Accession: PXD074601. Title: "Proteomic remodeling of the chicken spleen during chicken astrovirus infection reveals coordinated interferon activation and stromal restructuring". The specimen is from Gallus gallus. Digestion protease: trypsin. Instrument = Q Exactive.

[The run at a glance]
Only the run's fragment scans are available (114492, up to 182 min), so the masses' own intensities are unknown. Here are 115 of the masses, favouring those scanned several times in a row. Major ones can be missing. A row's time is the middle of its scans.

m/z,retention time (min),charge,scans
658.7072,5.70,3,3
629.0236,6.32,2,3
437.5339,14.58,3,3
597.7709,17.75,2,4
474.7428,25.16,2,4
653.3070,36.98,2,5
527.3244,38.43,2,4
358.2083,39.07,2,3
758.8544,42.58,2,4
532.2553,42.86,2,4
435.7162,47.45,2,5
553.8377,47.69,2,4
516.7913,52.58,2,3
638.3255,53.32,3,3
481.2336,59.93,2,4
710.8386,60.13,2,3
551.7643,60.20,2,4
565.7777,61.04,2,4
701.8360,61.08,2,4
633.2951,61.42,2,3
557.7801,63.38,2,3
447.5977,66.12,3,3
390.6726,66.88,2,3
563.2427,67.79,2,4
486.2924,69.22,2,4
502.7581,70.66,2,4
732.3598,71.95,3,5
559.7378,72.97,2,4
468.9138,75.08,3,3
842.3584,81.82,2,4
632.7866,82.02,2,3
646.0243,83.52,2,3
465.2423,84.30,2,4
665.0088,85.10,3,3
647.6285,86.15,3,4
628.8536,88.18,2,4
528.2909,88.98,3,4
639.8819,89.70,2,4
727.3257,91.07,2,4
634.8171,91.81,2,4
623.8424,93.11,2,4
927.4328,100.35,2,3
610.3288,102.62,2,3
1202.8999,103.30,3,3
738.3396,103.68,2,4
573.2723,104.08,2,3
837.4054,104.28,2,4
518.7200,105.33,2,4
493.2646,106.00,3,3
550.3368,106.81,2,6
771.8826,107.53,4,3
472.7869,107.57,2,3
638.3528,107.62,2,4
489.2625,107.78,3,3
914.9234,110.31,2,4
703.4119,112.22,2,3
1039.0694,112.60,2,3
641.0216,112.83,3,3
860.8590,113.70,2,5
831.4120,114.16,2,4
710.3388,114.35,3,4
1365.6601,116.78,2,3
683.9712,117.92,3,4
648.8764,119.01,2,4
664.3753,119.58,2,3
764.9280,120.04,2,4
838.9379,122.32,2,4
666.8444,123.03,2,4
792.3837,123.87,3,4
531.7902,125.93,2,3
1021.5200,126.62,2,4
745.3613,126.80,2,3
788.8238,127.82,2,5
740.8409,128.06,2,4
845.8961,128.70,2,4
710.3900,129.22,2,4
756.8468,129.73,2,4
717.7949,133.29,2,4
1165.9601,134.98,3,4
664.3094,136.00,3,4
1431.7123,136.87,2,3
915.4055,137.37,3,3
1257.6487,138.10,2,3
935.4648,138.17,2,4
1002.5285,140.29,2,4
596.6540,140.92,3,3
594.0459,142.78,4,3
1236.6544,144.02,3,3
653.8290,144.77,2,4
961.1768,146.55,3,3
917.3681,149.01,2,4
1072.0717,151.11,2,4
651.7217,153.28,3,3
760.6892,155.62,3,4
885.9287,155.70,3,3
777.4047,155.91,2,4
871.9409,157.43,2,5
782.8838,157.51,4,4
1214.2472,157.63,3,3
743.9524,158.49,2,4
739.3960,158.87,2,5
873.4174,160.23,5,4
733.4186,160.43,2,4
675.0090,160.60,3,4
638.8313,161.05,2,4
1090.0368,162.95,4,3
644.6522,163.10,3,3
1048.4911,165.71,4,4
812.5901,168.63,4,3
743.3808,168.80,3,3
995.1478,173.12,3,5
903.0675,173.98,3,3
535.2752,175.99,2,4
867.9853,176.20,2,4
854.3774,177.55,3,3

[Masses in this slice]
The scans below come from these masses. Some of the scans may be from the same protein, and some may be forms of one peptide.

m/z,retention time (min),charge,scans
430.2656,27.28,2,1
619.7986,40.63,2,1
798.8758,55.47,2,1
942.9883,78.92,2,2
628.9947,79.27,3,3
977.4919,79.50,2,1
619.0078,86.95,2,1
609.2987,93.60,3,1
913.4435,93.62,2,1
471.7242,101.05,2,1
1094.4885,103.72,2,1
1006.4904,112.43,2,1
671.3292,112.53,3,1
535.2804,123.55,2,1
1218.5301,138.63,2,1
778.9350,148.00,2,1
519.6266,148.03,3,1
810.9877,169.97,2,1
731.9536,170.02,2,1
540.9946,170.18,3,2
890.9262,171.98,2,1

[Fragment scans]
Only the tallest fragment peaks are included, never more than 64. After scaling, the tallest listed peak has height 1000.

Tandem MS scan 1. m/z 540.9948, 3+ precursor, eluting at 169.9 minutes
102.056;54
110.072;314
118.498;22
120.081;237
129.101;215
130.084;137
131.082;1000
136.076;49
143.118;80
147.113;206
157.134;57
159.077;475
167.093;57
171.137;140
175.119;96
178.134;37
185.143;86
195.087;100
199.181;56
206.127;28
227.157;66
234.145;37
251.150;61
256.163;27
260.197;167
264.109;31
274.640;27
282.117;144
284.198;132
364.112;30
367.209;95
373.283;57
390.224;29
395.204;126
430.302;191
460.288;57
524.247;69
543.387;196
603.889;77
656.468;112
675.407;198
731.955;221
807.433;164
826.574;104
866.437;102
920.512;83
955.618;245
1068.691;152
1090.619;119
Sequence: SALSGHLEAVILGLLK 99%
Source protein: Annexin A2 (ANXA2, P17785)
Fragment matches:
102.056;54 imm E
110.072;314 imm H
118.498;22 unknown
120.081;237 unknown
129.101;215 y(1)-H2O
130.084;137 y(1)-NH3
131.082;1000 a(2)
136.076;49 unknown
143.118;80 unknown
147.113;206 y(1)
157.134;57 unknown
159.077;475 b(2)
167.093;57 int(GH-CO)
171.137;140 unknown
175.119;96 unknown
178.134;37 unknown
185.143;86 unknown
195.087;100 int(GH)
199.181;56 unknown
206.127;28 unknown
227.157;66 unknown
234.145;37 unknown
251.150;61 int(HL)
256.163;27 unknown
260.197;167 y(2)
264.109;31 unknown
274.640;27 unknown
282.117;144 unknown
284.198;132 int(AVI)
364.112;30 unknown
367.209;95 unknown
373.283;57 y(3)
390.224;29 unknown
395.204;126 int(LSGH)
430.302;191 y(4)
460.288;57 unknown
524.247;69 unknown
543.387;196 y(5)
603.889;77 unknown
656.468;112 y(6)
675.407;198 y(13)^2+
731.955;221 y(14)^2+
807.433;164 unknown
826.574;104 y(8)
866.437;102 b(9)
920.512;83 unknown
955.618;245 y(9)
1068.691;152 y(10)
1090.619;119 unknown

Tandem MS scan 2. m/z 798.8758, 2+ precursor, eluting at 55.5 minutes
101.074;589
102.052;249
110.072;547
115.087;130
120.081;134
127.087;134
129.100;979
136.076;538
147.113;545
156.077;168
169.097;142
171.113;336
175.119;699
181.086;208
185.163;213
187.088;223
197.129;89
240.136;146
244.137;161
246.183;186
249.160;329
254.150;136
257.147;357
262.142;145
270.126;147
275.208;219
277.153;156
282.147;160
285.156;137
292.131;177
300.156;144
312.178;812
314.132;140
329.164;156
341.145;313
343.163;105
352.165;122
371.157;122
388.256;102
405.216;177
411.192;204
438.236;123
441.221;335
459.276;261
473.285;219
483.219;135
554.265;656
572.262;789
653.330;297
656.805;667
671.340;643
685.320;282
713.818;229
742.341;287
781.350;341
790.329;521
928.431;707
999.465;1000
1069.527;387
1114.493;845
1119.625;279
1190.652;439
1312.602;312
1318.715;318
Sequence: LGGGPTDAQEVMEHR 99%
Source protein: non-specific serine/threonine protein kinase (LOC101750560, A0A8V0Y2F4)
Fragment matches:
101.074;589 unknown
102.052;249 unknown
110.072;547 imm H
115.087;130 unknown
120.081;134 unknown
127.087;134 unknown
129.100;979 unknown
136.076;538 unknown
147.113;545 unknown
156.077;168 unknown
169.097;142 unknown
171.113;336 b(2)
175.119;699 y(1)
181.086;208 unknown
185.163;213 unknown
187.088;223 unknown
197.129;89 unknown
240.136;146 unknown
244.137;161 unknown
246.183;186 unknown
249.160;329 unknown
254.150;136 unknown
257.147;357 unknown
262.142;145 unknown
270.126;147 unknown
275.208;219 unknown
277.153;156 unknown
282.147;160 unknown
285.156;137 b(4)
292.131;177 unknown
300.156;144 unknown
312.178;812 y(2)
314.132;140 unknown
329.164;156 unknown
341.145;313 unknown
343.163;105 unknown
352.165;122 unknown
371.157;122 int(GPTD)
388.256;102 unknown
405.216;177 unknown
411.192;204 unknown
438.236;123 unknown
441.221;335 y(3)
459.276;261 unknown
473.285;219 unknown
483.219;135 unknown
554.265;656 unknown
572.262;789 y(4)
653.330;297 y(5)-H2O
656.805;667 y(11)^2+
671.340;643 y(5)
685.320;282 y(12)^2+
713.818;229 y(13)^2+
742.341;287 y(14)^2+
781.350;341 unknown
790.329;521 unknown
928.431;707 y(7)
999.465;1000 y(8)
1069.527;387 unknown
1114.493;845 y(9)
1119.625;279 unknown
1190.652;439 unknown
1312.602;312 y(11)
1318.715;318 unknown

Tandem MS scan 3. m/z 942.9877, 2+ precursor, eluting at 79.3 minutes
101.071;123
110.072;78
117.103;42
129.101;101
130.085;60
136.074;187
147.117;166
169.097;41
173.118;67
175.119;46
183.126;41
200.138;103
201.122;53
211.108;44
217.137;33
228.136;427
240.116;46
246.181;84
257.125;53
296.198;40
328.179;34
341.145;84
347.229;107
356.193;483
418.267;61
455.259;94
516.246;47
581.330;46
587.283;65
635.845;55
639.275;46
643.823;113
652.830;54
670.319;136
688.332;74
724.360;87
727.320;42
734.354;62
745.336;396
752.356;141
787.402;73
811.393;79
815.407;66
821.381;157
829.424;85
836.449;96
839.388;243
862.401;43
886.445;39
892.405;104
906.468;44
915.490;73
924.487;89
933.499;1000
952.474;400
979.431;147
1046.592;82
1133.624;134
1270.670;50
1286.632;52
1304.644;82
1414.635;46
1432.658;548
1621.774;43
Sequence: LSLEGDHSLPPSAYATVK 99%
Source protein: Annexin A2 (ANXA2, P17785)
Fragment matches:
101.071;123 unknown
110.072;78 imm H
117.103;42 unknown
129.101;101 y(1)-H2O
130.085;60 y(1)-NH3
136.074;187 imm Y
147.117;166 unknown
169.097;41 unknown
173.118;67 unknown
175.119;46 unknown
183.126;41 unknown
200.138;103 unknown
201.122;53 b(2)
211.108;44 unknown
217.137;33 unknown
228.136;427 unknown
240.116;46 unknown
246.181;84 y(2)
257.125;53 unknown
296.198;40 b(3)-H2O
328.179;34 unknown
341.145;84 unknown
347.229;107 y(3)
356.193;483 unknown
418.267;61 y(4)
455.259;94 unknown
516.246;47 int(PPSAY)
581.330;46 y(5)
587.283;65 int(PPSAYA)
635.845;55 y(12)^2+
639.275;46 unknown
643.823;113 b(13)-H2O^2+
652.830;54 b(13)^2+
670.319;136 unknown
688.332;74 unknown
724.360;87 a(7)
727.320;42 unknown
734.354;62 b(14)^2+
745.336;396 unknown
752.356;141 b(7)
787.402;73 unknown
811.393;79 b(16)-H2O^2+
815.407;66 unknown
821.381;157 b(8)-H2O
829.424;85 unknown
836.449;96 y(8)
839.388;243 b(8)
862.401;43 unknown
886.445;39 y(17)^2+
892.405;104 unknown
906.468;44 unknown
915.490;73 y(9)-H2O
924.487;89 unknown
933.499;1000 y(9)
952.474;400 b(9)
979.431;147 unknown
1046.592;82 y(10)
1133.624;134 y(11)
1270.670;50 y(12)
1286.632;52 b(13)-H2O
1304.644;82 b(13)
1414.635;46 unknown
1432.658;548 unknown
1621.774;43 b(16)-H2O

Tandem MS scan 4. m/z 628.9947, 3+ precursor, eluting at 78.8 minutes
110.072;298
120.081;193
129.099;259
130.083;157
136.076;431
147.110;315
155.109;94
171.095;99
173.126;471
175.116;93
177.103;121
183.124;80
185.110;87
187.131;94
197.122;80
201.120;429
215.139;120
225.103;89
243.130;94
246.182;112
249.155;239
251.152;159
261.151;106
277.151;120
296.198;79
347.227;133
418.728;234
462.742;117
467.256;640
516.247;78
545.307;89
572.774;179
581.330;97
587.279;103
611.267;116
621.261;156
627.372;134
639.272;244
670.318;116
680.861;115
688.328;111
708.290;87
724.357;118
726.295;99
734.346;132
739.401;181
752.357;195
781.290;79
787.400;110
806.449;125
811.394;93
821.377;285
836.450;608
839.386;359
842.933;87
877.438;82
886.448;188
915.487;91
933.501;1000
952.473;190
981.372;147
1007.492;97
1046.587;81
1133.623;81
Same neutral mass as scan 3, at another charge. The peaks in common include that scan's y(2), y(3), y(5), y(8), y(9), y(10), y(11) and y(17)^2+.
Sequence: LSLEGDHSLPPSAYATVK 99%
Source protein: Annexin A2 (ANXA2, P17785)
Fragment matches:
110.072;298 imm H
120.081;193 unknown
129.099;259 unknown
130.083;157 unknown
136.076;431 imm Y
147.110;315 y(1)
155.109;94 unknown
171.095;99 unknown
173.126;471 a(2)
175.116;93 unknown
177.103;121 unknown
183.124;80 unknown
185.110;87 unknown
187.131;94 unknown
197.122;80 unknown
201.120;429 b(2)
215.139;120 unknown
225.103;89 unknown
243.130;94 unknown
246.182;112 y(2)
249.155;239 unknown
251.152;159 unknown
261.151;106 unknown
277.151;120 unknown
296.198;79 b(3)-H2O
347.227;133 y(3)
418.728;234 y(8)^2+
462.742;117 unknown
467.256;640 y(9)^2+
516.247;78 int(PPSAY)
545.307;89 unknown
572.774;179 unknown
581.330;97 y(5)
587.279;103 int(PPSAYA)
611.267;116 unknown
621.261;156 unknown
627.372;134 unknown
639.272;244 unknown
670.318;116 unknown
680.861;115 unknown
688.328;111 unknown
708.290;87 unknown
724.357;118 a(7)
726.295;99 unknown
734.346;132 unknown
739.401;181 y(7)
752.357;195 b(7)
781.290;79 unknown
787.400;110 unknown
806.449;125 unknown
811.394;93 b(16)-H2O^2+
821.377;285 b(8)-H2O
836.450;608 y(8)
839.386;359 b(8)
842.933;87 y(16)^2+
877.438;82 y(17)-H2O^2+
886.448;188 y(17)^2+
915.487;91 y(9)-H2O
933.501;1000 y(9)
952.473;190 b(9)
981.372;147 unknown
1007.492;97 unknown
1046.587;81 y(10)
1133.623;81 y(11)

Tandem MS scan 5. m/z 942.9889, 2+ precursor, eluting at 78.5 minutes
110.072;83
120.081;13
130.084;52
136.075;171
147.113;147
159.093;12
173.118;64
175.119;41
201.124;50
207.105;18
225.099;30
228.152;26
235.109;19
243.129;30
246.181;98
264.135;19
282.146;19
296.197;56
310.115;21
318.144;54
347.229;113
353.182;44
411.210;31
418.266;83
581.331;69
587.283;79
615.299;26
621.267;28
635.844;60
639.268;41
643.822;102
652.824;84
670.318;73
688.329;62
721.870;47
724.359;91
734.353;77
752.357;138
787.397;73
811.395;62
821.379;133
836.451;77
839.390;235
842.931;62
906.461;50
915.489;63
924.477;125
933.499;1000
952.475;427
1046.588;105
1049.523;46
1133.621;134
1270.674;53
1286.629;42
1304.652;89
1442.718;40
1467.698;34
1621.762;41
Same neutral mass as scan 4, at another charge and at about the same time. Shared peaks include scan 4's y(2), y(3), y(5), y(8), y(9), y(10), y(11) and y(16)^2+.
Sequence: LSLEGDHSLPPSAYATVK 99%
Source protein: Annexin A2 (ANXA2, P17785)
Fragment matches:
110.072;83 imm H
120.081;13 unknown
130.084;52 y(1)-NH3
136.075;171 imm Y
147.113;147 y(1)
159.093;12 unknown
173.118;64 unknown
175.119;41 unknown
201.124;50 b(2)
207.105;18 unknown
225.099;30 int(HS)
228.152;26 unknown
235.109;19 int(AY)
243.129;30 unknown
246.181;98 y(2)
264.135;19 int(PPS-H2O)
282.146;19 int(PPS)
296.197;56 b(3)-H2O
310.115;21 int(GDH)
318.144;54 unknown
347.229;113 y(3)
353.182;44 int(PPSA)
411.210;31 unknown
418.266;83 y(4)
581.331;69 y(5)
587.283;79 int(PPSAYA)
615.299;26 b(6)
621.267;28 unknown
635.844;60 y(12)^2+
639.268;41 unknown
643.822;102 b(13)-H2O^2+
652.824;84 b(13)^2+
670.318;73 unknown
688.329;62 unknown
721.870;47 y(14)^2+
724.359;91 a(7)
734.353;77 b(14)^2+
752.357;138 b(7)
787.397;73 unknown
811.395;62 b(16)-H2O^2+
821.379;133 b(8)-H2O
836.451;77 y(8)
839.390;235 b(8)
842.931;62 y(16)^2+
906.461;50 unknown
915.489;63 y(9)-H2O
924.477;125 a(9)
933.499;1000 y(9)
952.475;427 b(9)
1046.588;105 y(10)
1049.523;46 b(10)
1133.621;134 y(11)
1270.674;53 y(12)
1286.629;42 b(13)-H2O
1304.652;89 b(13)
1442.718;40 y(14)
1467.698;34 b(14)
1621.762;41 unknown

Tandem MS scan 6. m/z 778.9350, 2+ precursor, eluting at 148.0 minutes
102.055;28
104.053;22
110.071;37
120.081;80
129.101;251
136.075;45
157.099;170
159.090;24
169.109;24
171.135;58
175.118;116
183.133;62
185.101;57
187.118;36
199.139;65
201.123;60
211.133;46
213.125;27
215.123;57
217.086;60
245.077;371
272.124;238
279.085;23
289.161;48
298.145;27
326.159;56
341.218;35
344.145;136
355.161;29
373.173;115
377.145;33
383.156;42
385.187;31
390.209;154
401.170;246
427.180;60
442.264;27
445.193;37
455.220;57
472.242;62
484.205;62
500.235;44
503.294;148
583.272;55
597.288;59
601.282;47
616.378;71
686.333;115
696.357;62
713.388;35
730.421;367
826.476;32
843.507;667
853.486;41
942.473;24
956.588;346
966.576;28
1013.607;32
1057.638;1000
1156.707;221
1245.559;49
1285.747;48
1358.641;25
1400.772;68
Sequence: GVDEVTIINILTNR 99%
Source protein: Annexin A2 (ANXA2, P17785)
Fragment matches:
102.055;28 imm E
104.053;22 unknown
110.071;37 unknown
120.081;80 unknown
129.101;251 a(2)
136.075;45 unknown
157.099;170 b(2)
159.090;24 unknown
169.109;24 unknown
171.135;58 unknown
175.118;116 y(1)
183.133;62 unknown
185.101;57 unknown
187.118;36 unknown
199.139;65 unknown
201.123;60 int(VT)
211.133;46 unknown
213.125;27 unknown
215.123;57 unknown
217.086;60 unknown
245.077;371 int(DE)
272.124;238 b(3)
279.085;23 unknown
289.161;48 y(2)
298.145;27 unknown
326.159;56 unknown
341.218;35 int(IIN)
344.145;136 int(VDE)
355.161;29 unknown
373.173;115 a(4)
377.145;33 unknown
383.156;42 b(4)-H2O
385.187;31 unknown
390.209;154 y(3)
401.170;246 b(4)
427.180;60 unknown
442.264;27 int(TIIN)
445.193;37 int(DEVT)
455.220;57 unknown
472.242;62 a(5)
484.205;62 unknown
500.235;44 b(5)
503.294;148 y(4)
583.272;55 b(6)-H2O
597.288;59 unknown
601.282;47 b(6)
616.378;71 y(5)
686.333;115 unknown
696.357;62 b(7)-H2O
713.388;35 y(6)-NH3
730.421;367 y(6)
826.476;32 y(7)-NH3
843.507;667 y(7)
853.486;41 unknown
942.473;24 unknown
956.588;346 y(8)
966.576;28 unknown
1013.607;32 unknown
1057.638;1000 y(9)
1156.707;221 y(10)
1245.559;49 unknown
1285.747;48 y(11)
1358.641;25 unknown
1400.772;68 y(12)

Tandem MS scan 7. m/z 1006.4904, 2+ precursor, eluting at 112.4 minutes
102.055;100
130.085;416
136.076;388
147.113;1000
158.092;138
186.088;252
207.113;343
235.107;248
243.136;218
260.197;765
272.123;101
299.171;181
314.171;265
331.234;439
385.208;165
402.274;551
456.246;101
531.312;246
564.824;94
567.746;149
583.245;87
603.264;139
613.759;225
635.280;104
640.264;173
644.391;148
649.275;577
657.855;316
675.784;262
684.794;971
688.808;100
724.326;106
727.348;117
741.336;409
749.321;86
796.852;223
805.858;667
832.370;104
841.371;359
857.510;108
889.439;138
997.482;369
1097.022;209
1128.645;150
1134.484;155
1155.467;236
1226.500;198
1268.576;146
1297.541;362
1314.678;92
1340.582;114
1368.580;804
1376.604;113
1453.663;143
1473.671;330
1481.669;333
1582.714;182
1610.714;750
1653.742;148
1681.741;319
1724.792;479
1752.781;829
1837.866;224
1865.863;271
Sequence: AYSNFDADRDAAALEAAIK 99%
Source protein: Annexin A2 (ANXA2, P17785)
Fragment matches:
102.055;100 imm E
130.085;416 y(1)-NH3
136.076;388 imm Y
147.113;1000 y(1)
158.092;138 unknown
186.088;252 unknown
207.113;343 a(2)
235.107;248 b(2)
243.136;218 unknown
260.197;765 y(2)
272.123;101 int(EAA)
299.171;181 unknown
314.171;265 int(ALE)
331.234;439 y(3)
385.208;165 int(AALE)
402.274;551 y(4)
456.246;101 unknown
531.312;246 y(5)
564.824;94 y(11)^2+
567.746;149 unknown
583.245;87 b(5)
603.264;139 unknown
613.759;225 b(11)^2+
635.280;104 unknown
640.264;173 b(12)-H2O^2+
644.391;148 y(6)
649.275;577 b(12)^2+
657.855;316 y(13)^2+
675.784;262 b(13)-H2O^2+
684.794;971 b(13)^2+
688.808;100 unknown
724.326;106 unknown
727.348;117 unknown
741.336;409 b(14)^2+
749.321;86 unknown
796.852;223 b(15)-H2O^2+
805.858;667 b(15)^2+
832.370;104 b(16)-H2O^2+
841.371;359 b(16)^2+
857.510;108 y(9)
889.439;138 y(17)^2+
997.482;369 parent-H2O^2+
1097.022;209 unknown
1128.645;150 y(11)
1134.484;155 unknown
1155.467;236 b(10)
1226.500;198 b(11)
1268.576;146 unknown
1297.541;362 b(12)
1314.678;92 unknown
1340.582;114 a(13)
1368.580;804 b(13)
1376.604;113 unknown
1453.663;143 a(14)
1473.671;330 unknown
1481.669;333 b(14)
1582.714;182 a(15)
1610.714;750 b(15)
1653.742;148 a(16)
1681.741;319 b(16)
1724.792;479 a(17)
1752.781;829 b(17)
1837.866;224 a(18)
1865.863;271 b(18)

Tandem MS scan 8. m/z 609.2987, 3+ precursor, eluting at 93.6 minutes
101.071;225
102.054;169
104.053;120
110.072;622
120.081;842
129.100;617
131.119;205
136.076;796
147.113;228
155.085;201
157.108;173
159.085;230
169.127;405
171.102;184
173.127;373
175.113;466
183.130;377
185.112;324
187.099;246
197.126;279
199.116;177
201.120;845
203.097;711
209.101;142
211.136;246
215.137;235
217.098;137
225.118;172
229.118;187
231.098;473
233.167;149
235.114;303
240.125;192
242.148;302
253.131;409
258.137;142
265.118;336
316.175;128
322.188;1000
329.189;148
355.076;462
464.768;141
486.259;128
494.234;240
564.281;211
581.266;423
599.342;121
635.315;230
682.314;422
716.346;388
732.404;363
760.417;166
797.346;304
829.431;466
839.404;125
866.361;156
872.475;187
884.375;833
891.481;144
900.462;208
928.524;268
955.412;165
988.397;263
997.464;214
Sequence: TELEKDIISDTSGDFR 99%
Source protein: Annexin A2 (ANXA2, P17785)
Fragment matches:
101.071;225 unknown
102.054;169 imm E
104.053;120 unknown
110.072;622 unknown
120.081;842 imm F
129.100;617 unknown
131.119;205 unknown
136.076;796 unknown
147.113;228 unknown
155.085;201 unknown
157.108;173 y(1)-H2O
159.085;230 unknown
169.127;405 unknown
171.102;184 unknown
173.127;373 unknown
175.113;466 unknown
183.130;377 unknown
185.112;324 unknown
187.099;246 unknown
197.126;279 unknown
199.116;177 unknown
201.120;845 unknown
203.097;711 unknown
209.101;142 unknown
211.136;246 unknown
215.137;235 unknown
217.098;137 unknown
225.118;172 unknown
229.118;187 unknown
231.098;473 b(2)
233.167;149 unknown
235.114;303 unknown
240.125;192 unknown
242.148;302 unknown
253.131;409 unknown
258.137;142 unknown
265.118;336 unknown
316.175;128 unknown
322.188;1000 y(2)
329.189;148 unknown
355.076;462 unknown
464.768;141 unknown
486.259;128 int(LEKD)
494.234;240 y(4)
564.281;211 b(10)-NH3^2+
581.266;423 y(5)
599.342;121 unknown
635.315;230 unknown
682.314;422 y(6)
716.346;388 b(6)
732.404;363 unknown
760.417;166 unknown
797.346;304 y(7)
829.431;466 b(7)
839.404;125 unknown
866.361;156 y(8)-H2O
872.475;187 unknown
884.375;833 y(8)
891.481;144 unknown
900.462;208 unknown
928.524;268 unknown
955.412;165 unknown
988.397;263 unknown
997.464;214 y(9)

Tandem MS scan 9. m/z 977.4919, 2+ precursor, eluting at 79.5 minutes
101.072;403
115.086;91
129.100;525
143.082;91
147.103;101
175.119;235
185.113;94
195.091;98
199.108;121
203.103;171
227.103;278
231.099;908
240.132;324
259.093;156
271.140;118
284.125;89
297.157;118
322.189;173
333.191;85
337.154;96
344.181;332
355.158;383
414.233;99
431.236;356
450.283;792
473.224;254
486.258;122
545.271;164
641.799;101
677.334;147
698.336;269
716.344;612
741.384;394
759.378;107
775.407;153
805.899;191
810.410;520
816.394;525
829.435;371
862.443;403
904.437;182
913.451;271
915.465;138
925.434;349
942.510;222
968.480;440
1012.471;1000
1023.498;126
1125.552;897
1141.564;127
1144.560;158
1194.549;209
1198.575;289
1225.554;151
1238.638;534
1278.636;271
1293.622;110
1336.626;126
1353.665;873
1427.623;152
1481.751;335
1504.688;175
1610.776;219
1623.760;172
Compared with scan 8, the neutral mass is about 128.09 Da heavier. Shared peaks include scan 8's b(2), b(6) and b(7). Shifted by that mass: that scan's y(2) to 450.283 (y(3) here), y(6) to 810.410 (y(7) here), y(7) to 925.434 (y(8) here), y(8) to 1012.471 (y(9) here), y(9) to 1125.552 (y(10) here).
Sequence: TELEKDIISDTSGDFRK 99%
Source protein: Annexin A2 (ANXA2, P17785)
Fragment matches:
101.072;403 unknown
115.086;91 unknown
129.100;525 y(1)-H2O
143.082;91 unknown
147.103;101 unknown
175.119;235 unknown
185.113;94 unknown
195.091;98 unknown
199.108;121 unknown
203.103;171 a(2)
227.103;278 unknown
231.099;908 b(2)
240.132;324 unknown
259.093;156 unknown
271.140;118 unknown
284.125;89 unknown
297.157;118 unknown
322.189;173 unknown
333.191;85 unknown
337.154;96 unknown
344.181;332 b(3)
355.158;383 unknown
414.233;99 unknown
431.236;356 unknown
450.283;792 y(3)
473.224;254 b(4)
486.258;122 int(LEKD)
545.271;164 unknown
641.799;101 unknown
677.334;147 y(12)^2+
698.336;269 b(6)-H2O
716.344;612 b(6)
741.384;394 y(13)^2+
759.378;107 unknown
775.407;153 unknown
805.899;191 y(14)^2+
810.410;520 y(7)
816.394;525 unknown
829.435;371 b(7)
862.443;403 y(15)^2+
904.437;182 b(16)^2+
913.451;271 unknown
915.465;138 unknown
925.434;349 y(8)
942.510;222 b(8)
968.480;440 parent-H2O^2+
1012.471;1000 y(9)
1023.498;126 unknown
1125.552;897 y(10)
1141.564;127 unknown
1144.560;158 b(10)
1194.549;209 unknown
1198.575;289 unknown
1225.554;151 unknown
1238.638;534 y(11)
1278.636;271 unknown
1293.622;110 unknown
1336.626;126 y(12)-NH3
1353.665;873 y(12)
1427.623;152 unknown
1481.751;335 y(13)
1504.688;175 b(14)
1610.776;219 y(14)
1623.760;172 unknown

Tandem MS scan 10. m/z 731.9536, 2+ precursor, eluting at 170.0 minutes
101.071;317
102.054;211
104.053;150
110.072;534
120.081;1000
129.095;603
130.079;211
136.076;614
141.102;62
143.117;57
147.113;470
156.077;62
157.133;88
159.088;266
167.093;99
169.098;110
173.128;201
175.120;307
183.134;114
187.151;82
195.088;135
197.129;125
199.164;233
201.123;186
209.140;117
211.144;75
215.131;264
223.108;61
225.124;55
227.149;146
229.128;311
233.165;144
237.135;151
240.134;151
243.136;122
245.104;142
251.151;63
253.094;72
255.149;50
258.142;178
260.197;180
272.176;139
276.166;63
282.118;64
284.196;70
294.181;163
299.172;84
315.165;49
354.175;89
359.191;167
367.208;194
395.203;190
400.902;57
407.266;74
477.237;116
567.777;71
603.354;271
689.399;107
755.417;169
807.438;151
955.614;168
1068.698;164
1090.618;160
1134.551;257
Relative to scan 1, the neutral mass is about 158.07 Da lighter. The peaks in common include that scan's y(1), y(2), y(9) and y(10).
Sequence: LSGHLEAVILGLLK 99%
Source protein: Annexin A2 (ANXA2, P17785)
Fragment matches:
101.071;317 unknown
102.054;211 imm E
104.053;150 unknown
110.072;534 imm H
120.081;1000 unknown
129.095;603 unknown
130.079;211 unknown
136.076;614 unknown
141.102;62 unknown
143.117;57 unknown
147.113;470 y(1)
156.077;62 unknown
157.133;88 unknown
159.088;266 unknown
167.093;99 unknown
169.098;110 unknown
173.128;201 a(2)
175.120;307 unknown
183.134;114 unknown
187.151;82 unknown
195.088;135 unknown
197.129;125 unknown
199.164;233 unknown
201.123;186 b(2)
209.140;117 unknown
211.144;75 unknown
215.131;264 unknown
223.108;61 unknown
225.124;55 unknown
227.149;146 unknown
229.128;311 unknown
233.165;144 unknown
237.135;151 unknown
240.134;151 b(3)-H2O
243.136;122 unknown
245.104;142 unknown
251.151;63 unknown
253.094;72 unknown
255.149;50 unknown
258.142;178 b(3)
260.197;180 y(2)
272.176;139 unknown
276.166;63 unknown
282.118;64 int(SGH)
284.196;70 int(AVI)
294.181;163 unknown
299.172;84 unknown
315.165;49 unknown
354.175;89 unknown
359.191;167 unknown
367.208;194 a(4)
395.203;190 b(4)
400.902;57 unknown
407.266;74 unknown
477.237;116 unknown
567.777;71 unknown
603.354;271 unknown
689.399;107 unknown
755.417;169 unknown
807.438;151 b(8)
955.614;168 y(9)
1068.698;164 y(10)
1090.618;160 b(11)
1134.551;257 unknown

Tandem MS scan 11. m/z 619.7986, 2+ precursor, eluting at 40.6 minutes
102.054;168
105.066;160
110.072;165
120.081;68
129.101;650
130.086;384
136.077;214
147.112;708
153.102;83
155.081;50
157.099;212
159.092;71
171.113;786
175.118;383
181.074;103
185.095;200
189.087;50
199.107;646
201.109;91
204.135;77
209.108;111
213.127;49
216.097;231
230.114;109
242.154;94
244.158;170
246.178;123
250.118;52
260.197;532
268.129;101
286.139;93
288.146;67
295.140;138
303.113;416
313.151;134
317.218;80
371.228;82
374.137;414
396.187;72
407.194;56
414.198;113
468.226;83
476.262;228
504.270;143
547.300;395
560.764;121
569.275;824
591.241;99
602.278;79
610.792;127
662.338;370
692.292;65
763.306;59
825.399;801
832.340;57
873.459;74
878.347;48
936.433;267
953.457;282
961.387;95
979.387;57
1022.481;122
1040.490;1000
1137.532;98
Sequence: TPSQYDASELK 99%
Source protein: Annexin A2 (ANXA2, P17785)
Fragment matches:
102.054;168 imm E
105.066;160 unknown
110.072;165 unknown
120.081;68 unknown
129.101;650 y(1)-H2O
130.086;384 y(1)-NH3
136.077;214 imm Y
147.112;708 y(1)
153.102;83 unknown
155.081;50 unknown
157.099;212 unknown
159.092;71 unknown
171.113;786 a(2)
175.118;383 unknown
181.074;103 unknown
185.095;200 unknown
189.087;50 unknown
199.107;646 b(2)
201.109;91 unknown
204.135;77 unknown
209.108;111 unknown
213.127;49 unknown
216.097;231 int(SQ)
230.114;109 unknown
242.154;94 unknown
244.158;170 unknown
246.178;123 unknown
250.118;52 unknown
260.197;532 y(2)
268.129;101 b(3)-H2O
286.139;93 b(3)
288.146;67 unknown
295.140;138 int(PSQ-H2O)
303.113;416 unknown
313.151;134 int(PSQ)
317.218;80 unknown
371.228;82 y(3)-H2O
374.137;414 unknown
396.187;72 b(4)-H2O
407.194;56 unknown
414.198;113 b(4)
468.226;83 y(8)-H2O^2+
476.262;228 unknown
504.270;143 unknown
547.300;395 y(5)
560.764;121 y(10)-NH3^2+
569.275;824 y(10)^2+
591.241;99 int(PSQYD)
602.278;79 unknown
610.792;127 parent-H2O^2+
662.338;370 y(6)
692.292;65 b(6)
763.306;59 unknown
825.399;801 y(7)
832.340;57 b(8)-H2O
873.459;74 unknown
878.347;48 unknown
936.433;267 y(8)-NH3
953.457;282 y(8)
961.387;95 b(9)-H2O
979.387;57 b(9)
1022.481;122 y(9)-H2O
1040.490;1000 y(9)
1137.532;98 y(10)

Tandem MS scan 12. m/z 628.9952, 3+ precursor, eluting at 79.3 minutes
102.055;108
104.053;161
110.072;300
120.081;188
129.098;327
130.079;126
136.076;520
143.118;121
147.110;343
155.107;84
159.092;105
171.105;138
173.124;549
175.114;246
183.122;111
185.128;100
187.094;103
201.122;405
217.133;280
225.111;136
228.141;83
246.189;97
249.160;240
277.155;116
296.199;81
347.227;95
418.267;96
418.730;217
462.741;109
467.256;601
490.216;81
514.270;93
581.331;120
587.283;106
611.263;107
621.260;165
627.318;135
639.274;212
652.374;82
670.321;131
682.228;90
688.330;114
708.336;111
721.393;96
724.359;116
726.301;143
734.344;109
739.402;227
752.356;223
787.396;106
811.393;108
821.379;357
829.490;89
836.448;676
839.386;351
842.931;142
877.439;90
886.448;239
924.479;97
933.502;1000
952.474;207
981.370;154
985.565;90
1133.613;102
Same neutral mass as scan 5, in a different charge state. Recurring here: scan 5's y(1), y(3), y(4), y(5), y(8), y(9), y(11) and y(16)^2+.
Sequence: LSLEGDHSLPPSAYATVK 99%
Source protein: Annexin A2 (ANXA2, P17785)
Fragment matches:
102.055;108 imm E
104.053;161 unknown
110.072;300 imm H
120.081;188 unknown
129.098;327 unknown
130.079;126 unknown
136.076;520 imm Y
143.118;121 unknown
147.110;343 y(1)
155.107;84 unknown
159.092;105 unknown
171.105;138 unknown
173.124;549 unknown
175.114;246 unknown
183.122;111 unknown
185.128;100 unknown
187.094;103 unknown
201.122;405 b(2)
217.133;280 unknown
225.111;136 unknown
228.141;83 unknown
246.189;97 unknown
249.160;240 unknown
277.155;116 unknown
296.199;81 b(3)-H2O
347.227;95 y(3)
418.267;96 y(4)
418.730;217 y(8)^2+
462.741;109 unknown
467.256;601 y(9)^2+
490.216;81 unknown
514.270;93 unknown
581.331;120 y(5)
587.283;106 int(PPSAYA)
611.263;107 unknown
621.260;165 unknown
627.318;135 y(12)-NH3^2+
639.274;212 unknown
652.374;82 y(6)
670.321;131 unknown
682.228;90 unknown
688.330;114 unknown
708.336;111 unknown
721.393;96 y(7)-H2O
724.359;116 a(7)
726.301;143 unknown
734.344;109 b(7)-H2O
739.402;227 y(7)
752.356;223 b(7)
787.396;106 unknown
811.393;108 b(16)-H2O^2+
821.379;357 b(8)-H2O
829.490;89 unknown
836.448;676 y(8)
839.386;351 b(8)
842.931;142 y(16)^2+
877.439;90 y(17)-H2O^2+
886.448;239 y(17)^2+
924.479;97 a(9)
933.502;1000 y(9)
952.474;207 b(9)
981.370;154 unknown
985.565;90 unknown
1133.613;102 y(11)

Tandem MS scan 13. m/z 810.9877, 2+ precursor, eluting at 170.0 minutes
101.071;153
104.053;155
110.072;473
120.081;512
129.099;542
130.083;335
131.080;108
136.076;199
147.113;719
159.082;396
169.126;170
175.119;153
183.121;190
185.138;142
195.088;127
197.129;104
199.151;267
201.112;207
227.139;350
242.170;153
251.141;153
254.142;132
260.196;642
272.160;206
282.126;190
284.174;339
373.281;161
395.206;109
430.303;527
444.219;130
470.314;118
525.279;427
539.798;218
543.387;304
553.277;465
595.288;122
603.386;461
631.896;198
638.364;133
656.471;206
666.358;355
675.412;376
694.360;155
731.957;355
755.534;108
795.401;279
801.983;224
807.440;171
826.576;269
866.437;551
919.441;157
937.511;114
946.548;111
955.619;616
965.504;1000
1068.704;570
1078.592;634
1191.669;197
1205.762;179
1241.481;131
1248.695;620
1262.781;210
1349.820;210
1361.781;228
The same neutral mass as scan 1, at another charge and at about the same time. The peaks in common include scan 1's y(4), y(5), y(6), y(8), y(9), y(10), y(13)^2+ and y(14)^2+.
Sequence: SALSGHLEAVILGLLK 99%
Source protein: Annexin A2 (ANXA2, P17785)
Fragment matches:
101.071;153 unknown
104.053;155 unknown
110.072;473 imm H
120.081;512 unknown
129.099;542 unknown
130.083;335 unknown
131.080;108 a(2)
136.076;199 unknown
147.113;719 y(1)
159.082;396 unknown
169.126;170 unknown
175.119;153 unknown
183.121;190 unknown
185.138;142 unknown
195.088;127 int(GH)
197.129;104 unknown
199.151;267 unknown
201.112;207 unknown
227.139;350 unknown
242.170;153 unknown
251.141;153 unknown
254.142;132 unknown
260.196;642 y(2)
272.160;206 b(3)
282.126;190 unknown
284.174;339 unknown
373.281;161 y(3)
395.206;109 int(LSGH)
430.303;527 y(4)
444.219;130 unknown
470.314;118 unknown
525.279;427 a(6)
539.798;218 b(11)^2+
543.387;304 y(5)
553.277;465 b(6)
595.288;122 unknown
603.386;461 y(11)^2+
631.896;198 y(12)^2+
638.364;133 a(7)
656.471;206 y(6)
666.358;355 b(7)
675.412;376 y(13)^2+
694.360;155 unknown
731.957;355 y(14)^2+
755.534;108 y(7)
795.401;279 b(8)
801.983;224 parent-H2O^2+
807.440;171 unknown
826.576;269 y(8)
866.437;551 b(9)
919.441;157 unknown
937.511;114 a(10)
946.548;111 unknown
955.619;616 y(9)
965.504;1000 b(10)
1068.704;570 y(10)
1078.592;634 b(11)
1191.669;197 b(12)
1205.762;179 y(11)
1241.481;131 unknown
1248.695;620 b(13)
1262.781;210 y(12)
1349.820;210 y(13)
1361.781;228 b(14)

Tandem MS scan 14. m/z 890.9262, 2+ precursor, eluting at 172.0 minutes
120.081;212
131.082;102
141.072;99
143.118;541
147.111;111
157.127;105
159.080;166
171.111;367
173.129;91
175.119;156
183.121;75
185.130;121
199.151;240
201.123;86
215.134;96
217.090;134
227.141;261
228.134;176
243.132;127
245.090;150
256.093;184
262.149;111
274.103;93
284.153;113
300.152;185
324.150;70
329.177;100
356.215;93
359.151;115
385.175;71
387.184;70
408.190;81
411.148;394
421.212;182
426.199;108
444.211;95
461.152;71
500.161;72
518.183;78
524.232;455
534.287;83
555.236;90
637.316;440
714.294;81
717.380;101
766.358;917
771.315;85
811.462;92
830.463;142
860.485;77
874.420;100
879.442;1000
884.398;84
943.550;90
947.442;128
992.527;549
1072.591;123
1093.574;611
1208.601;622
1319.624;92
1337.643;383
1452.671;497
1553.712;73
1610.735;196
Sequence: GLGTDEDTLIEIIC(mmts)SR 99%
Source protein: Annexin A2 (ANXA2, P17785)
Fragment matches:
120.081;212 unknown
131.082;102 unknown
141.072;99 unknown
143.118;541 a(2)
147.111;111 unknown
157.127;105 unknown
159.080;166 unknown
171.111;367 b(2)
173.129;91 unknown
175.119;156 y(1)
183.121;75 unknown
185.130;121 unknown
199.151;240 unknown
201.123;86 unknown
215.134;96 unknown
217.090;134 unknown
227.141;261 unknown
228.134;176 b(3)
243.132;127 int(IE)
245.090;150 unknown
256.093;184 int(GTD-H2O)
262.149;111 y(2)
274.103;93 int(GTD)
284.153;113 unknown
300.152;185 unknown
324.150;70 unknown
329.177;100 unknown
356.215;93 int(LIE)
359.151;115 unknown
385.175;71 unknown
387.184;70 unknown
408.190;81 unknown
411.148;394 y(3)
421.212;182 unknown
426.199;108 b(5)-H2O
444.211;95 b(5)
461.152;71 int(TDED)
500.161;72 unknown
518.183;78 unknown
524.232;455 y(4)
534.287;83 unknown
555.236;90 b(6)-H2O
637.316;440 y(5)
714.294;81 unknown
717.380;101 unknown
766.358;917 y(6)
771.315;85 b(8)-H2O
811.462;92 unknown
830.463;142 unknown
860.485;77 unknown
874.420;100 unknown
879.442;1000 y(7)
884.398;84 b(9)-H2O
943.550;90 unknown
947.442;128 unknown
992.527;549 y(8)
1072.591;123 unknown
1093.574;611 y(9)
1208.601;622 y(10)
1319.624;92 y(11)-H2O
1337.643;383 y(11)
1452.671;497 y(12)
1553.712;73 y(13)
1610.735;196 y(14)

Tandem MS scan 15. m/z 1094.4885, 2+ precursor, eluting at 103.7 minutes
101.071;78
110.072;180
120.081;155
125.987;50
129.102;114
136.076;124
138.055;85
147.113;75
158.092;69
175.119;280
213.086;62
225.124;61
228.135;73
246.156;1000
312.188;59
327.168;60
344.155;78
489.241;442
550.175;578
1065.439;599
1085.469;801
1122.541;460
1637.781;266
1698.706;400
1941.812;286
Sequence: RC(mmts)EDTSVIDYELIDQDAR with an M+1 precursor 90%
Source protein: Annexin A2 (ANXA2, P17785)
Fragment matches:
101.071;78 imm Q
110.072;180 unknown
120.081;155 unknown
125.987;50 unknown
129.102;114 unknown
136.076;124 imm Y
138.055;85 unknown
147.113;75 unknown
158.092;69 y(1)-NH3
175.119;280 y(1)
213.086;62 unknown
225.124;61 unknown
228.135;73 unknown
246.156;1000 y(2)
312.188;59 unknown
327.168;60 unknown
344.155;78 y(3)-NH3
489.241;442 y(4)
550.175;578 b(4)
1065.439;599 b(9)
1085.469;801 parent-NH3^2+
1122.541;460 y(9)
1637.781;266 unknown
1698.706;400 unknown
1941.812;286 b(16)

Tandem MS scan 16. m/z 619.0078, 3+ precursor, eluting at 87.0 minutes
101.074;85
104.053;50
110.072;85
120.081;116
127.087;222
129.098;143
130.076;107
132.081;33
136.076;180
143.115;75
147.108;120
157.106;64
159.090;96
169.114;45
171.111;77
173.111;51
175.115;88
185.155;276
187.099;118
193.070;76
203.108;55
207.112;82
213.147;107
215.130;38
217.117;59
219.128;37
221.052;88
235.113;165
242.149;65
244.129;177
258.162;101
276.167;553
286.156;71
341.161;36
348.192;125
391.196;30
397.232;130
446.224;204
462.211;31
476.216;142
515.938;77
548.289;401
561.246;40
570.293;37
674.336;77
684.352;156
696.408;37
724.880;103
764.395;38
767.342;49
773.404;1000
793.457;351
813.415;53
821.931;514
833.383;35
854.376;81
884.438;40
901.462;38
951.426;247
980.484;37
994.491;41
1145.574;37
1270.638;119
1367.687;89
Sequence: LVPPFRPQVTSEIDTR 85% / something else 15%
Source protein: non-specific serine/threonine protein kinase (LOC101750560, A0A8V0Y2F4)
Fragment matches:
101.074;85 unknown
104.053;50 unknown
110.072;85 unknown
120.081;116 imm F
127.087;222 unknown
129.098;143 unknown
130.076;107 unknown
132.081;33 unknown
136.076;180 unknown
143.115;75 unknown
147.108;120 unknown
157.106;64 unknown
159.090;96 unknown
169.114;45 unknown
171.111;77 unknown
173.111;51 unknown
175.115;88 unknown
185.155;276 unknown
187.099;118 unknown
193.070;76 unknown
203.108;55 unknown
207.112;82 unknown
213.147;107 unknown
215.130;38 unknown
217.117;59 unknown
219.128;37 unknown
221.052;88 unknown
235.113;165 unknown
242.149;65 unknown
244.129;177 y(4)-NH3^2+
258.162;101 unknown
276.167;553 y(2)
286.156;71 unknown
341.161;36 unknown
348.192;125 unknown
391.196;30 y(3)
397.232;130 unknown
446.224;204 unknown
462.211;31 unknown
476.216;142 unknown
515.938;77 y(13)^3+
548.289;401 y(14)^3+
561.246;40 unknown
570.293;37 unknown
674.336;77 unknown
684.352;156 unknown
696.408;37 unknown
724.880;103 y(12)^2+
764.395;38 y(13)-H2O^2+
767.342;49 unknown
773.404;1000 y(13)^2+
793.457;351 unknown
813.415;53 y(14)-NH3^2+
821.931;514 y(14)^2+
833.383;35 unknown
854.376;81 unknown
884.438;40 unknown
901.462;38 unknown
951.426;247 unknown
980.484;37 unknown
994.491;41 unknown
1145.574;37 y(10)
1270.638;119 unknown
1367.687;89 unknown

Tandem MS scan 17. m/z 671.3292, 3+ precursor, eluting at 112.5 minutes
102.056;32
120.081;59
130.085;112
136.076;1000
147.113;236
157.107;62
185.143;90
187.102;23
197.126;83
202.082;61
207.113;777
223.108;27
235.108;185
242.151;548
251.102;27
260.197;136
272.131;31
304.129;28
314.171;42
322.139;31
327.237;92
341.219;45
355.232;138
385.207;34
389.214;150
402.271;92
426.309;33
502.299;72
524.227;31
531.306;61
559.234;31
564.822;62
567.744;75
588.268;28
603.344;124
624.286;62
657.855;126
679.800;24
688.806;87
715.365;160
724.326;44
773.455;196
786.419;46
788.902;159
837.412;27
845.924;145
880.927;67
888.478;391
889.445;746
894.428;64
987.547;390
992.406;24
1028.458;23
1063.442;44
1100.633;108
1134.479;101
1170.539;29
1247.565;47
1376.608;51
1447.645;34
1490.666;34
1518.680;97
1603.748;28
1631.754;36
Same neutral mass as scan 7, in a different charge state and at about the same time. Shared peaks include scan 7's b(2), y(1), y(2), y(4), y(11)^2+, y(13)^2+ and y(17)^2+.
Sequence: AYSNFDADRDAAALEAAIK 99%
Source protein: Annexin A2 (ANXA2, P17785)
Fragment matches:
102.056;32 imm E
120.081;59 imm F
130.085;112 y(1)-NH3
136.076;1000 imm Y
147.113;236 y(1)
157.107;62 unknown
185.143;90 unknown
187.102;23 unknown
197.126;83 unknown
202.082;61 int(SN)
207.113;777 a(2)
223.108;27 int(YS-CO)
235.108;185 b(2)
242.151;548 unknown
251.102;27 int(YS)
260.197;136 y(2)
272.131;31 unknown
304.129;28 b(3)-H2O
314.171;42 int(ALE)
322.139;31 b(3)
327.237;92 unknown
341.219;45 unknown
355.232;138 unknown
385.207;34 int(AALE)
389.214;150 unknown
402.271;92 y(4)
426.309;33 unknown
502.299;72 unknown
524.227;31 unknown
531.306;61 unknown
559.234;31 unknown
564.822;62 y(11)^2+
567.744;75 unknown
588.268;28 unknown
603.344;124 unknown
624.286;62 unknown
657.855;126 y(13)^2+
679.800;24 unknown
688.806;87 unknown
715.365;160 y(14)^2+
724.326;44 unknown
773.455;196 unknown
786.419;46 unknown
788.902;159 y(15)^2+
837.412;27 y(16)-NH3^2+
845.924;145 y(16)^2+
880.927;67 y(17)-NH3^2+
888.478;391 unknown
889.445;746 y(17)^2+
894.428;64 unknown
987.547;390 unknown
992.406;24 unknown
1028.458;23 unknown
1063.442;44 unknown
1100.633;108 unknown
1134.479;101 unknown
1170.539;29 unknown
1247.565;47 unknown
1376.608;51 unknown
1447.645;34 unknown
1490.666;34 unknown
1518.680;97 unknown
1603.748;28 unknown
1631.754;36 unknown

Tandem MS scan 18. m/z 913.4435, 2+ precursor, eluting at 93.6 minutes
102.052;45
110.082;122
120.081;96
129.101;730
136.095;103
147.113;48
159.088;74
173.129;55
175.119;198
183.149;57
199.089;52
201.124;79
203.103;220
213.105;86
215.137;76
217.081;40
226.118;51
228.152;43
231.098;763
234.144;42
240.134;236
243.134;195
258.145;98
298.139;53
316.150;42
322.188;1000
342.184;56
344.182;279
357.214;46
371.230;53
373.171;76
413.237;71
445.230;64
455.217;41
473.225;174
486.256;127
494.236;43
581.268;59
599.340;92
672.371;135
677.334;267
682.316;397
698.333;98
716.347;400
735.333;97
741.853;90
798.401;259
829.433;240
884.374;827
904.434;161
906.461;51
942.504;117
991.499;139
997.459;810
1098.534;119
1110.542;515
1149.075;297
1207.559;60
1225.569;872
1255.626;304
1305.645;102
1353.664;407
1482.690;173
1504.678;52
The same neutral mass as scan 8, in a different charge state and at about the same time. The peaks in common include that scan's b(6), b(7), y(2), y(4), y(5), y(6), y(8) and y(9).
Sequence: TELEKDIISDTSGDFR 99%
Source protein: Annexin A2 (ANXA2, P17785)
Fragment matches:
102.052;45 unknown
110.082;122 unknown
120.081;96 imm F
129.101;730 unknown
136.095;103 unknown
147.113;48 unknown
159.088;74 unknown
173.129;55 int(IS-CO)
175.119;198 y(1)
183.149;57 unknown
199.089;52 unknown
201.124;79 int(IS)
203.103;220 a(2)
213.105;86 unknown
215.137;76 int(EL-CO)
217.081;40 int(DT)
226.118;51 unknown
228.152;43 unknown
231.098;763 b(2)
234.144;42 unknown
240.134;236 int(EK-H2O)
243.134;195 int(EL)
258.145;98 int(EK)
298.139;53 int(ISD-H2O)
316.150;42 int(ISD)
322.188;1000 y(2)
342.184;56 unknown
344.182;279 b(3)
357.214;46 int(KDI)
371.230;53 int(LEK)
373.171;76 int(EKD)
413.237;71 unknown
445.230;64 a(4)
455.217;41 b(4)-H2O
473.225;174 b(4)
486.256;127 int(LEKD)
494.236;43 y(4)
581.268;59 y(5)
599.340;92 unknown
672.371;135 unknown
677.334;267 y(12)^2+
682.316;397 y(6)
698.333;98 b(6)-H2O
716.347;400 b(6)
735.333;97 unknown
741.853;90 y(13)^2+
798.401;259 y(14)^2+
829.433;240 b(7)
884.374;827 y(8)
904.434;161 parent-H2O^2+
906.461;51 unknown
942.504;117 unknown
991.499;139 unknown
997.459;810 y(9)
1098.534;119 unknown
1110.542;515 y(10)
1149.075;297 unknown
1207.559;60 y(11)-H2O
1225.569;872 y(11)
1255.626;304 unknown
1305.645;102 unknown
1353.664;407 y(12)
1482.690;173 unknown
1504.678;52 unknown

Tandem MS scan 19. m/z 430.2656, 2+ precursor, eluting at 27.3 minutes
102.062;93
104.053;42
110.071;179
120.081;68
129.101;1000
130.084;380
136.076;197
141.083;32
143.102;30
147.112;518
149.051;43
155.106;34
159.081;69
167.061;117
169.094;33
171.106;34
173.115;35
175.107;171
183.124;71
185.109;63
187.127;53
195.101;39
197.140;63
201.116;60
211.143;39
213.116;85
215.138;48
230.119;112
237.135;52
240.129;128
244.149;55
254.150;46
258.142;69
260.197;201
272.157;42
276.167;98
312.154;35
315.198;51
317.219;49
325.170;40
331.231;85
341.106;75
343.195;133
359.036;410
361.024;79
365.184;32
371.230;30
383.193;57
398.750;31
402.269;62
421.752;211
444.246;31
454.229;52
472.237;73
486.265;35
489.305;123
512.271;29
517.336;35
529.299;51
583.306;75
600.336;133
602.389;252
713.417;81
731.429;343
Sequence: KELSAALK 99%
Source protein: Annexin A2 (ANXA2, P17785)
Fragment matches:
102.062;93 unknown
104.053;42 unknown
110.071;179 unknown
120.081;68 unknown
129.101;1000 y(1)-H2O
130.084;380 unknown
136.076;197 unknown
141.083;32 unknown
143.102;30 unknown
147.112;518 y(1)
149.051;43 unknown
155.106;34 unknown
159.081;69 unknown
167.061;117 unknown
169.094;33 unknown
171.106;34 unknown
173.115;35 unknown
175.107;171 unknown
183.124;71 unknown
185.109;63 unknown
187.127;53 unknown
195.101;39 unknown
197.140;63 unknown
201.116;60 unknown
211.143;39 unknown
213.116;85 unknown
215.138;48 unknown
230.119;112 unknown
237.135;52 unknown
240.129;128 unknown
244.149;55 unknown
254.150;46 unknown
258.142;69 b(2)
260.197;201 y(2)
272.157;42 unknown
276.167;98 unknown
312.154;35 unknown
315.198;51 unknown
317.219;49 unknown
325.170;40 unknown
331.231;85 y(3)
341.106;75 unknown
343.195;133 int(LSAA)
359.036;410 unknown
361.024;79 unknown
365.184;32 unknown
371.230;30 b(3)
383.193;57 unknown
398.750;31 unknown
402.269;62 y(4)
421.752;211 parent-NH3^2+
444.246;31 unknown
454.229;52 unknown
472.237;73 unknown
486.265;35 unknown
489.305;123 y(5)
512.271;29 b(5)-NH3
517.336;35 unknown
529.299;51 b(5)
583.306;75 b(6)-NH3
600.336;133 b(6)
602.389;252 y(6)
713.417;81 b(7)
731.429;343 y(7)

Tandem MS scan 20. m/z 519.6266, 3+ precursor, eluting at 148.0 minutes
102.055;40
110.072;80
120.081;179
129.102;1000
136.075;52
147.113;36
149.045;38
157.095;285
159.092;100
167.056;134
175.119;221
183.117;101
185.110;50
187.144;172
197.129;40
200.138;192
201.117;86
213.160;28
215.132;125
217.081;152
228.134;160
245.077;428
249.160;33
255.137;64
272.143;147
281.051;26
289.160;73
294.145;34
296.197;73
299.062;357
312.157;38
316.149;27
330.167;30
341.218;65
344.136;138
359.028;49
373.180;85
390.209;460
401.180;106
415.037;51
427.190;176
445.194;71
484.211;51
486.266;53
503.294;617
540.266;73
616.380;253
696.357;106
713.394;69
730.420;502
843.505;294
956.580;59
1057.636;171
Same neutral mass as scan 6, at another charge and at about the same time. Recurring here: that scan's y(2), y(3), y(4), y(5), y(6), y(7), y(8) and y(9).
Sequence: GVDEVTIINILTNR 99%
Source protein: Annexin A2 (ANXA2, P17785)
Fragment matches:
102.055;40 imm E
110.072;80 unknown
120.081;179 unknown
129.102;1000 a(2)
136.075;52 unknown
147.113;36 unknown
149.045;38 unknown
157.095;285 b(2)
159.092;100 unknown
167.056;134 unknown
175.119;221 y(1)
183.117;101 unknown
185.110;50 unknown
187.144;172 unknown
197.129;40 unknown
200.138;192 int(IN-CO)
201.117;86 unknown
213.160;28 unknown
215.132;125 unknown
217.081;152 int(DE-CO)
228.134;160 int(IN)
245.077;428 int(DE)
249.160;33 unknown
255.137;64 unknown
272.143;147 unknown
281.051;26 unknown
289.160;73 y(2)
294.145;34 unknown
296.197;73 unknown
299.062;357 unknown
312.157;38 int(EVT-H2O)
316.149;27 unknown
330.167;30 int(EVT)
341.218;65 int(IIN)
344.136;138 unknown
359.028;49 unknown
373.180;85 y(3)-NH3
390.209;460 y(3)
401.180;106 unknown
415.037;51 unknown
427.190;176 unknown
445.194;71 int(DEVT)
484.211;51 unknown
486.266;53 y(4)-NH3
503.294;617 y(4)
540.266;73 unknown
616.380;253 y(5)
696.357;106 b(7)-H2O
713.394;69 y(6)-NH3
730.420;502 y(6)
843.505;294 y(7)
956.580;59 y(8)
1057.636;171 y(9)

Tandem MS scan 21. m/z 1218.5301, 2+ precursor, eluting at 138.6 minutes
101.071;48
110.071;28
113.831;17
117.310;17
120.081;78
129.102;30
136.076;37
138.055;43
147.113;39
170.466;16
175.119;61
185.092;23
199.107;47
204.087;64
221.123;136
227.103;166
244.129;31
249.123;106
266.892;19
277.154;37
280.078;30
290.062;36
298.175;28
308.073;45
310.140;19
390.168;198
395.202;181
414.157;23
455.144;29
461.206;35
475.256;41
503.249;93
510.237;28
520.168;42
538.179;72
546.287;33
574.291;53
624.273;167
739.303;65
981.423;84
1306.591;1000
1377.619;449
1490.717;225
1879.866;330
Sequence: TFC(mmts)GTPEYLAPEVLEDNDYGR with an M+1 precursor 99%
Source protein: non-specific serine/threonine protein kinase (LOC101750560, A0A8V0Y2F4)
Fragment matches:
101.071;48 unknown
110.071;28 unknown
113.831;17 unknown
117.310;17 unknown
120.081;78 imm F
129.102;30 unknown
136.076;37 imm Y
138.055;43 unknown
147.113;39 unknown
170.466;16 unknown
175.119;61 y(1)
185.092;23 unknown
199.107;47 int(TP)
204.087;64 unknown
221.123;136 unknown
227.103;166 int(PE)
244.129;31 unknown
249.123;106 b(2)
266.892;19 unknown
277.154;37 int(YL)
280.078;30 unknown
290.062;36 int(C(mmts)GT-H2O)
298.175;28 unknown
308.073;45 int(C(mmts)GT)
310.140;19 unknown
390.168;198 int(PEY)
395.202;181 y(3)
414.157;23 unknown
455.144;29 b(4)
461.206;35 unknown
475.256;41 unknown
503.249;93 int(PEYL)
510.237;28 y(4)
520.168;42 unknown
538.179;72 b(5)-H2O
546.287;33 unknown
574.291;53 int(PEYLA)
624.273;167 y(5)
739.303;65 y(6)
981.423;84 y(8)
1306.591;1000 y(11)
1377.619;449 y(12)
1490.717;225 y(13)
1879.866;330 y(16)

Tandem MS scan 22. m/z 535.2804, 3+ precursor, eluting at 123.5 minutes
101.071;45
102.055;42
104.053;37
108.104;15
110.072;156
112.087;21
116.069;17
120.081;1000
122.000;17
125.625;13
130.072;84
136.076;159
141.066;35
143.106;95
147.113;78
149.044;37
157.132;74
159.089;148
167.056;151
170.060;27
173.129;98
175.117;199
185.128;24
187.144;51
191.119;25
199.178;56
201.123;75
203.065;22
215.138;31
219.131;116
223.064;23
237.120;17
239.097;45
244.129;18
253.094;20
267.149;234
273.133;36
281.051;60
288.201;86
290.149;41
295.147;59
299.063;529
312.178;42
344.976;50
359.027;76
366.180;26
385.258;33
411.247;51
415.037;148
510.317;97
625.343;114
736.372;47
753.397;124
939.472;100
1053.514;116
Sequence: FFAAINWQDVVHR with an M+1 precursor 99%
Source protein: non-specific serine/threonine protein kinase (LOC101750560, A0A8V0Y2F4)
Fragment matches:
101.071;45 imm Q
102.055;42 unknown
104.053;37 unknown
108.104;15 unknown
110.072;156 imm H
112.087;21 imm R-NH3
116.069;17 unknown
120.081;1000 imm F
122.000;17 unknown
125.625;13 unknown
130.072;84 unknown
136.076;159 unknown
141.066;35 unknown
143.106;95 unknown
147.113;78 unknown
149.044;37 unknown
157.132;74 int(AI-CO)
159.089;148 unknown
167.056;151 unknown
170.060;27 unknown
173.129;98 unknown
175.117;199 y(1)
185.128;24 int(AI)
187.144;51 unknown
191.119;25 unknown
199.178;56 unknown
201.123;75 unknown
203.065;22 unknown
215.138;31 unknown
219.131;116 unknown
223.064;23 unknown
237.120;17 unknown
239.097;45 unknown
244.129;18 unknown
253.094;20 unknown
267.149;234 a(2)
273.133;36 unknown
281.051;60 unknown
288.201;86 unknown
290.149;41 int(FAA)
295.147;59 b(2)
299.063;529 unknown
312.178;42 y(2)
344.976;50 unknown
359.027;76 unknown
366.180;26 b(3)
385.258;33 unknown
411.247;51 y(3)
415.037;148 unknown
510.317;97 y(4)
625.343;114 y(5)
736.372;47 y(6)-NH3
753.397;124 y(6)
939.472;100 y(7)
1053.514;116 y(8)

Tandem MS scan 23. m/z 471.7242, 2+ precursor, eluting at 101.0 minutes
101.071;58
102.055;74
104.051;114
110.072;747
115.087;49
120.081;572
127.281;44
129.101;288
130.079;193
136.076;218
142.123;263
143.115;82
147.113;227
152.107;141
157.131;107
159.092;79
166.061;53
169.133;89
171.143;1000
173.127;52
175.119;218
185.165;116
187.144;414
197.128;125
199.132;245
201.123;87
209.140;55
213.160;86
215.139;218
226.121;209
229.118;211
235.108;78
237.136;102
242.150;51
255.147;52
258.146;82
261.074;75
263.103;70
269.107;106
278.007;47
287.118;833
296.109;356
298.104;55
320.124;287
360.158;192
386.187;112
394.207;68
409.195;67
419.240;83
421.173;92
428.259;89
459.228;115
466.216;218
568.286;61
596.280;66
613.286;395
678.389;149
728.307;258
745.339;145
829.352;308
Sequence: ITDFGLC(mmts)K 85% / LTDFGLC(mmts)K 15%
Mass alone cannot separate the I and L versions.
Source protein: non-specific serine/threonine protein kinase (LOC101750560, A0A8V0Y2F4)
Fragment matches under the best match:
101.071;58 unknown
102.055;74 unknown
104.051;114 unknown
110.072;747 unknown
115.087;49 unknown
120.081;572 imm F
127.281;44 unknown
129.101;288 y(1)-H2O
130.079;193 unknown
136.076;218 unknown
142.123;263 unknown
143.115;82 unknown
147.113;227 y(1)
152.107;141 unknown
157.131;107 unknown
159.092;79 unknown
166.061;53 unknown
169.133;89 unknown
171.143;1000 unknown
173.127;52 unknown
175.119;218 unknown
185.165;116 unknown
187.144;414 a(2)
197.128;125 b(2)-H2O
199.132;245 unknown
201.123;87 unknown
209.140;55 unknown
213.160;86 unknown
215.139;218 b(2)
226.121;209 unknown
229.118;211 unknown
235.108;78 unknown
237.136;102 unknown
242.150;51 unknown
255.147;52 unknown
258.146;82 unknown
261.074;75 unknown
263.103;70 unknown
269.107;106 unknown
278.007;47 unknown
287.118;833 unknown
296.109;356 y(2)
298.104;55 unknown
320.124;287 int(DFG)
360.158;192 unknown
386.187;112 unknown
394.207;68 unknown
409.195;67 y(3)
419.240;83 unknown
421.173;92 int(TDFG)
428.259;89 unknown
459.228;115 b(4)-H2O
466.216;218 y(4)
568.286;61 unknown
596.280;66 unknown
613.286;395 y(5)
678.389;149 unknown
728.307;258 y(6)
745.339;145 unknown
829.352;308 y(7)

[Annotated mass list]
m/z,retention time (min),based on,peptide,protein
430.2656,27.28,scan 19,KELSAALK,ANXA2
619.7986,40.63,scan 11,TPSQYDASELK,ANXA2
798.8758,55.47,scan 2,LGGGPTDAQEVMEHR,non-specific serine/threonine protein kinase (A0A8V0Y2F4)
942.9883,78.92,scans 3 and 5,LSLEGDHSLPPSAYATVK,ANXA2
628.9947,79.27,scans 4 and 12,LSLEGDHSLPPSAYATVK,ANXA2
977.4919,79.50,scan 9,TELEKDIISDTSGDFRK,ANXA2
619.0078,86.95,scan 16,LVPPFRPQVTSEIDTR,non-specific serine/threonine protein kinase (A0A8V0Y2F4)
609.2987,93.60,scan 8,TELEKDIISDTSGDFR,ANXA2
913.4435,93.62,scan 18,TELEKDIISDTSGDFR,ANXA2
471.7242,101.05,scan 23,ITDFGLC(mmts)K,non-specific serine/threonine protein kinase (A0A8V0Y2F4)
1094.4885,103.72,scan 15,RC(mmts)EDTSVIDYELIDQDAR with an M+1 precursor,ANXA2
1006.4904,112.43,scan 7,AYSNFDADRDAAALEAAIK,ANXA2
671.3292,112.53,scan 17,AYSNFDADRDAAALEAAIK,ANXA2
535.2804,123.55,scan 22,FFAAINWQDVVHR with an M+1 precursor,non-specific serine/threonine protein kinase (A0A8V0Y2F4)
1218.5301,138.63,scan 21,TFC(mmts)GTPEYLAPEVLEDNDYGR with an M+1 precursor,non-specific serine/threonine protein kinase (A0A8V0Y2F4)
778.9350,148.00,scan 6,GVDEVTIINILTNR,ANXA2
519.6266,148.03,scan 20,GVDEVTIINILTNR,ANXA2
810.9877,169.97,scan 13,SALSGHLEAVILGLLK,ANXA2
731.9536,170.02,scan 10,LSGHLEAVILGLLK,ANXA2
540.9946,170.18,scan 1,SALSGHLEAVILGLLK,ANXA2
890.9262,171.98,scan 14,GLGTDEDTLIEIIC(mmts)SR,ANXA2

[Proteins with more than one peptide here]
- Scans 1, 3, 4, 5, 6, 7, 8, 9, 10, 11, 12, 13, 14, 15, 17, 18, 19 and 20: 11 peptides of Annexin A2 (ANXA2, P17785). These scans cover residues 11-47, 50-63, 81-115, 120-135, 153-169 and 179-196 of its 339 residues.
- Scans 2, 16, 21, 22 and 23: 5 peptides of non-specific serine/threonine protein kinase (LOC101750560, A0A8V0Y2F4). These scans cover residues 292-299, 310-330, 394-421 and 423-438 of its 482 residues.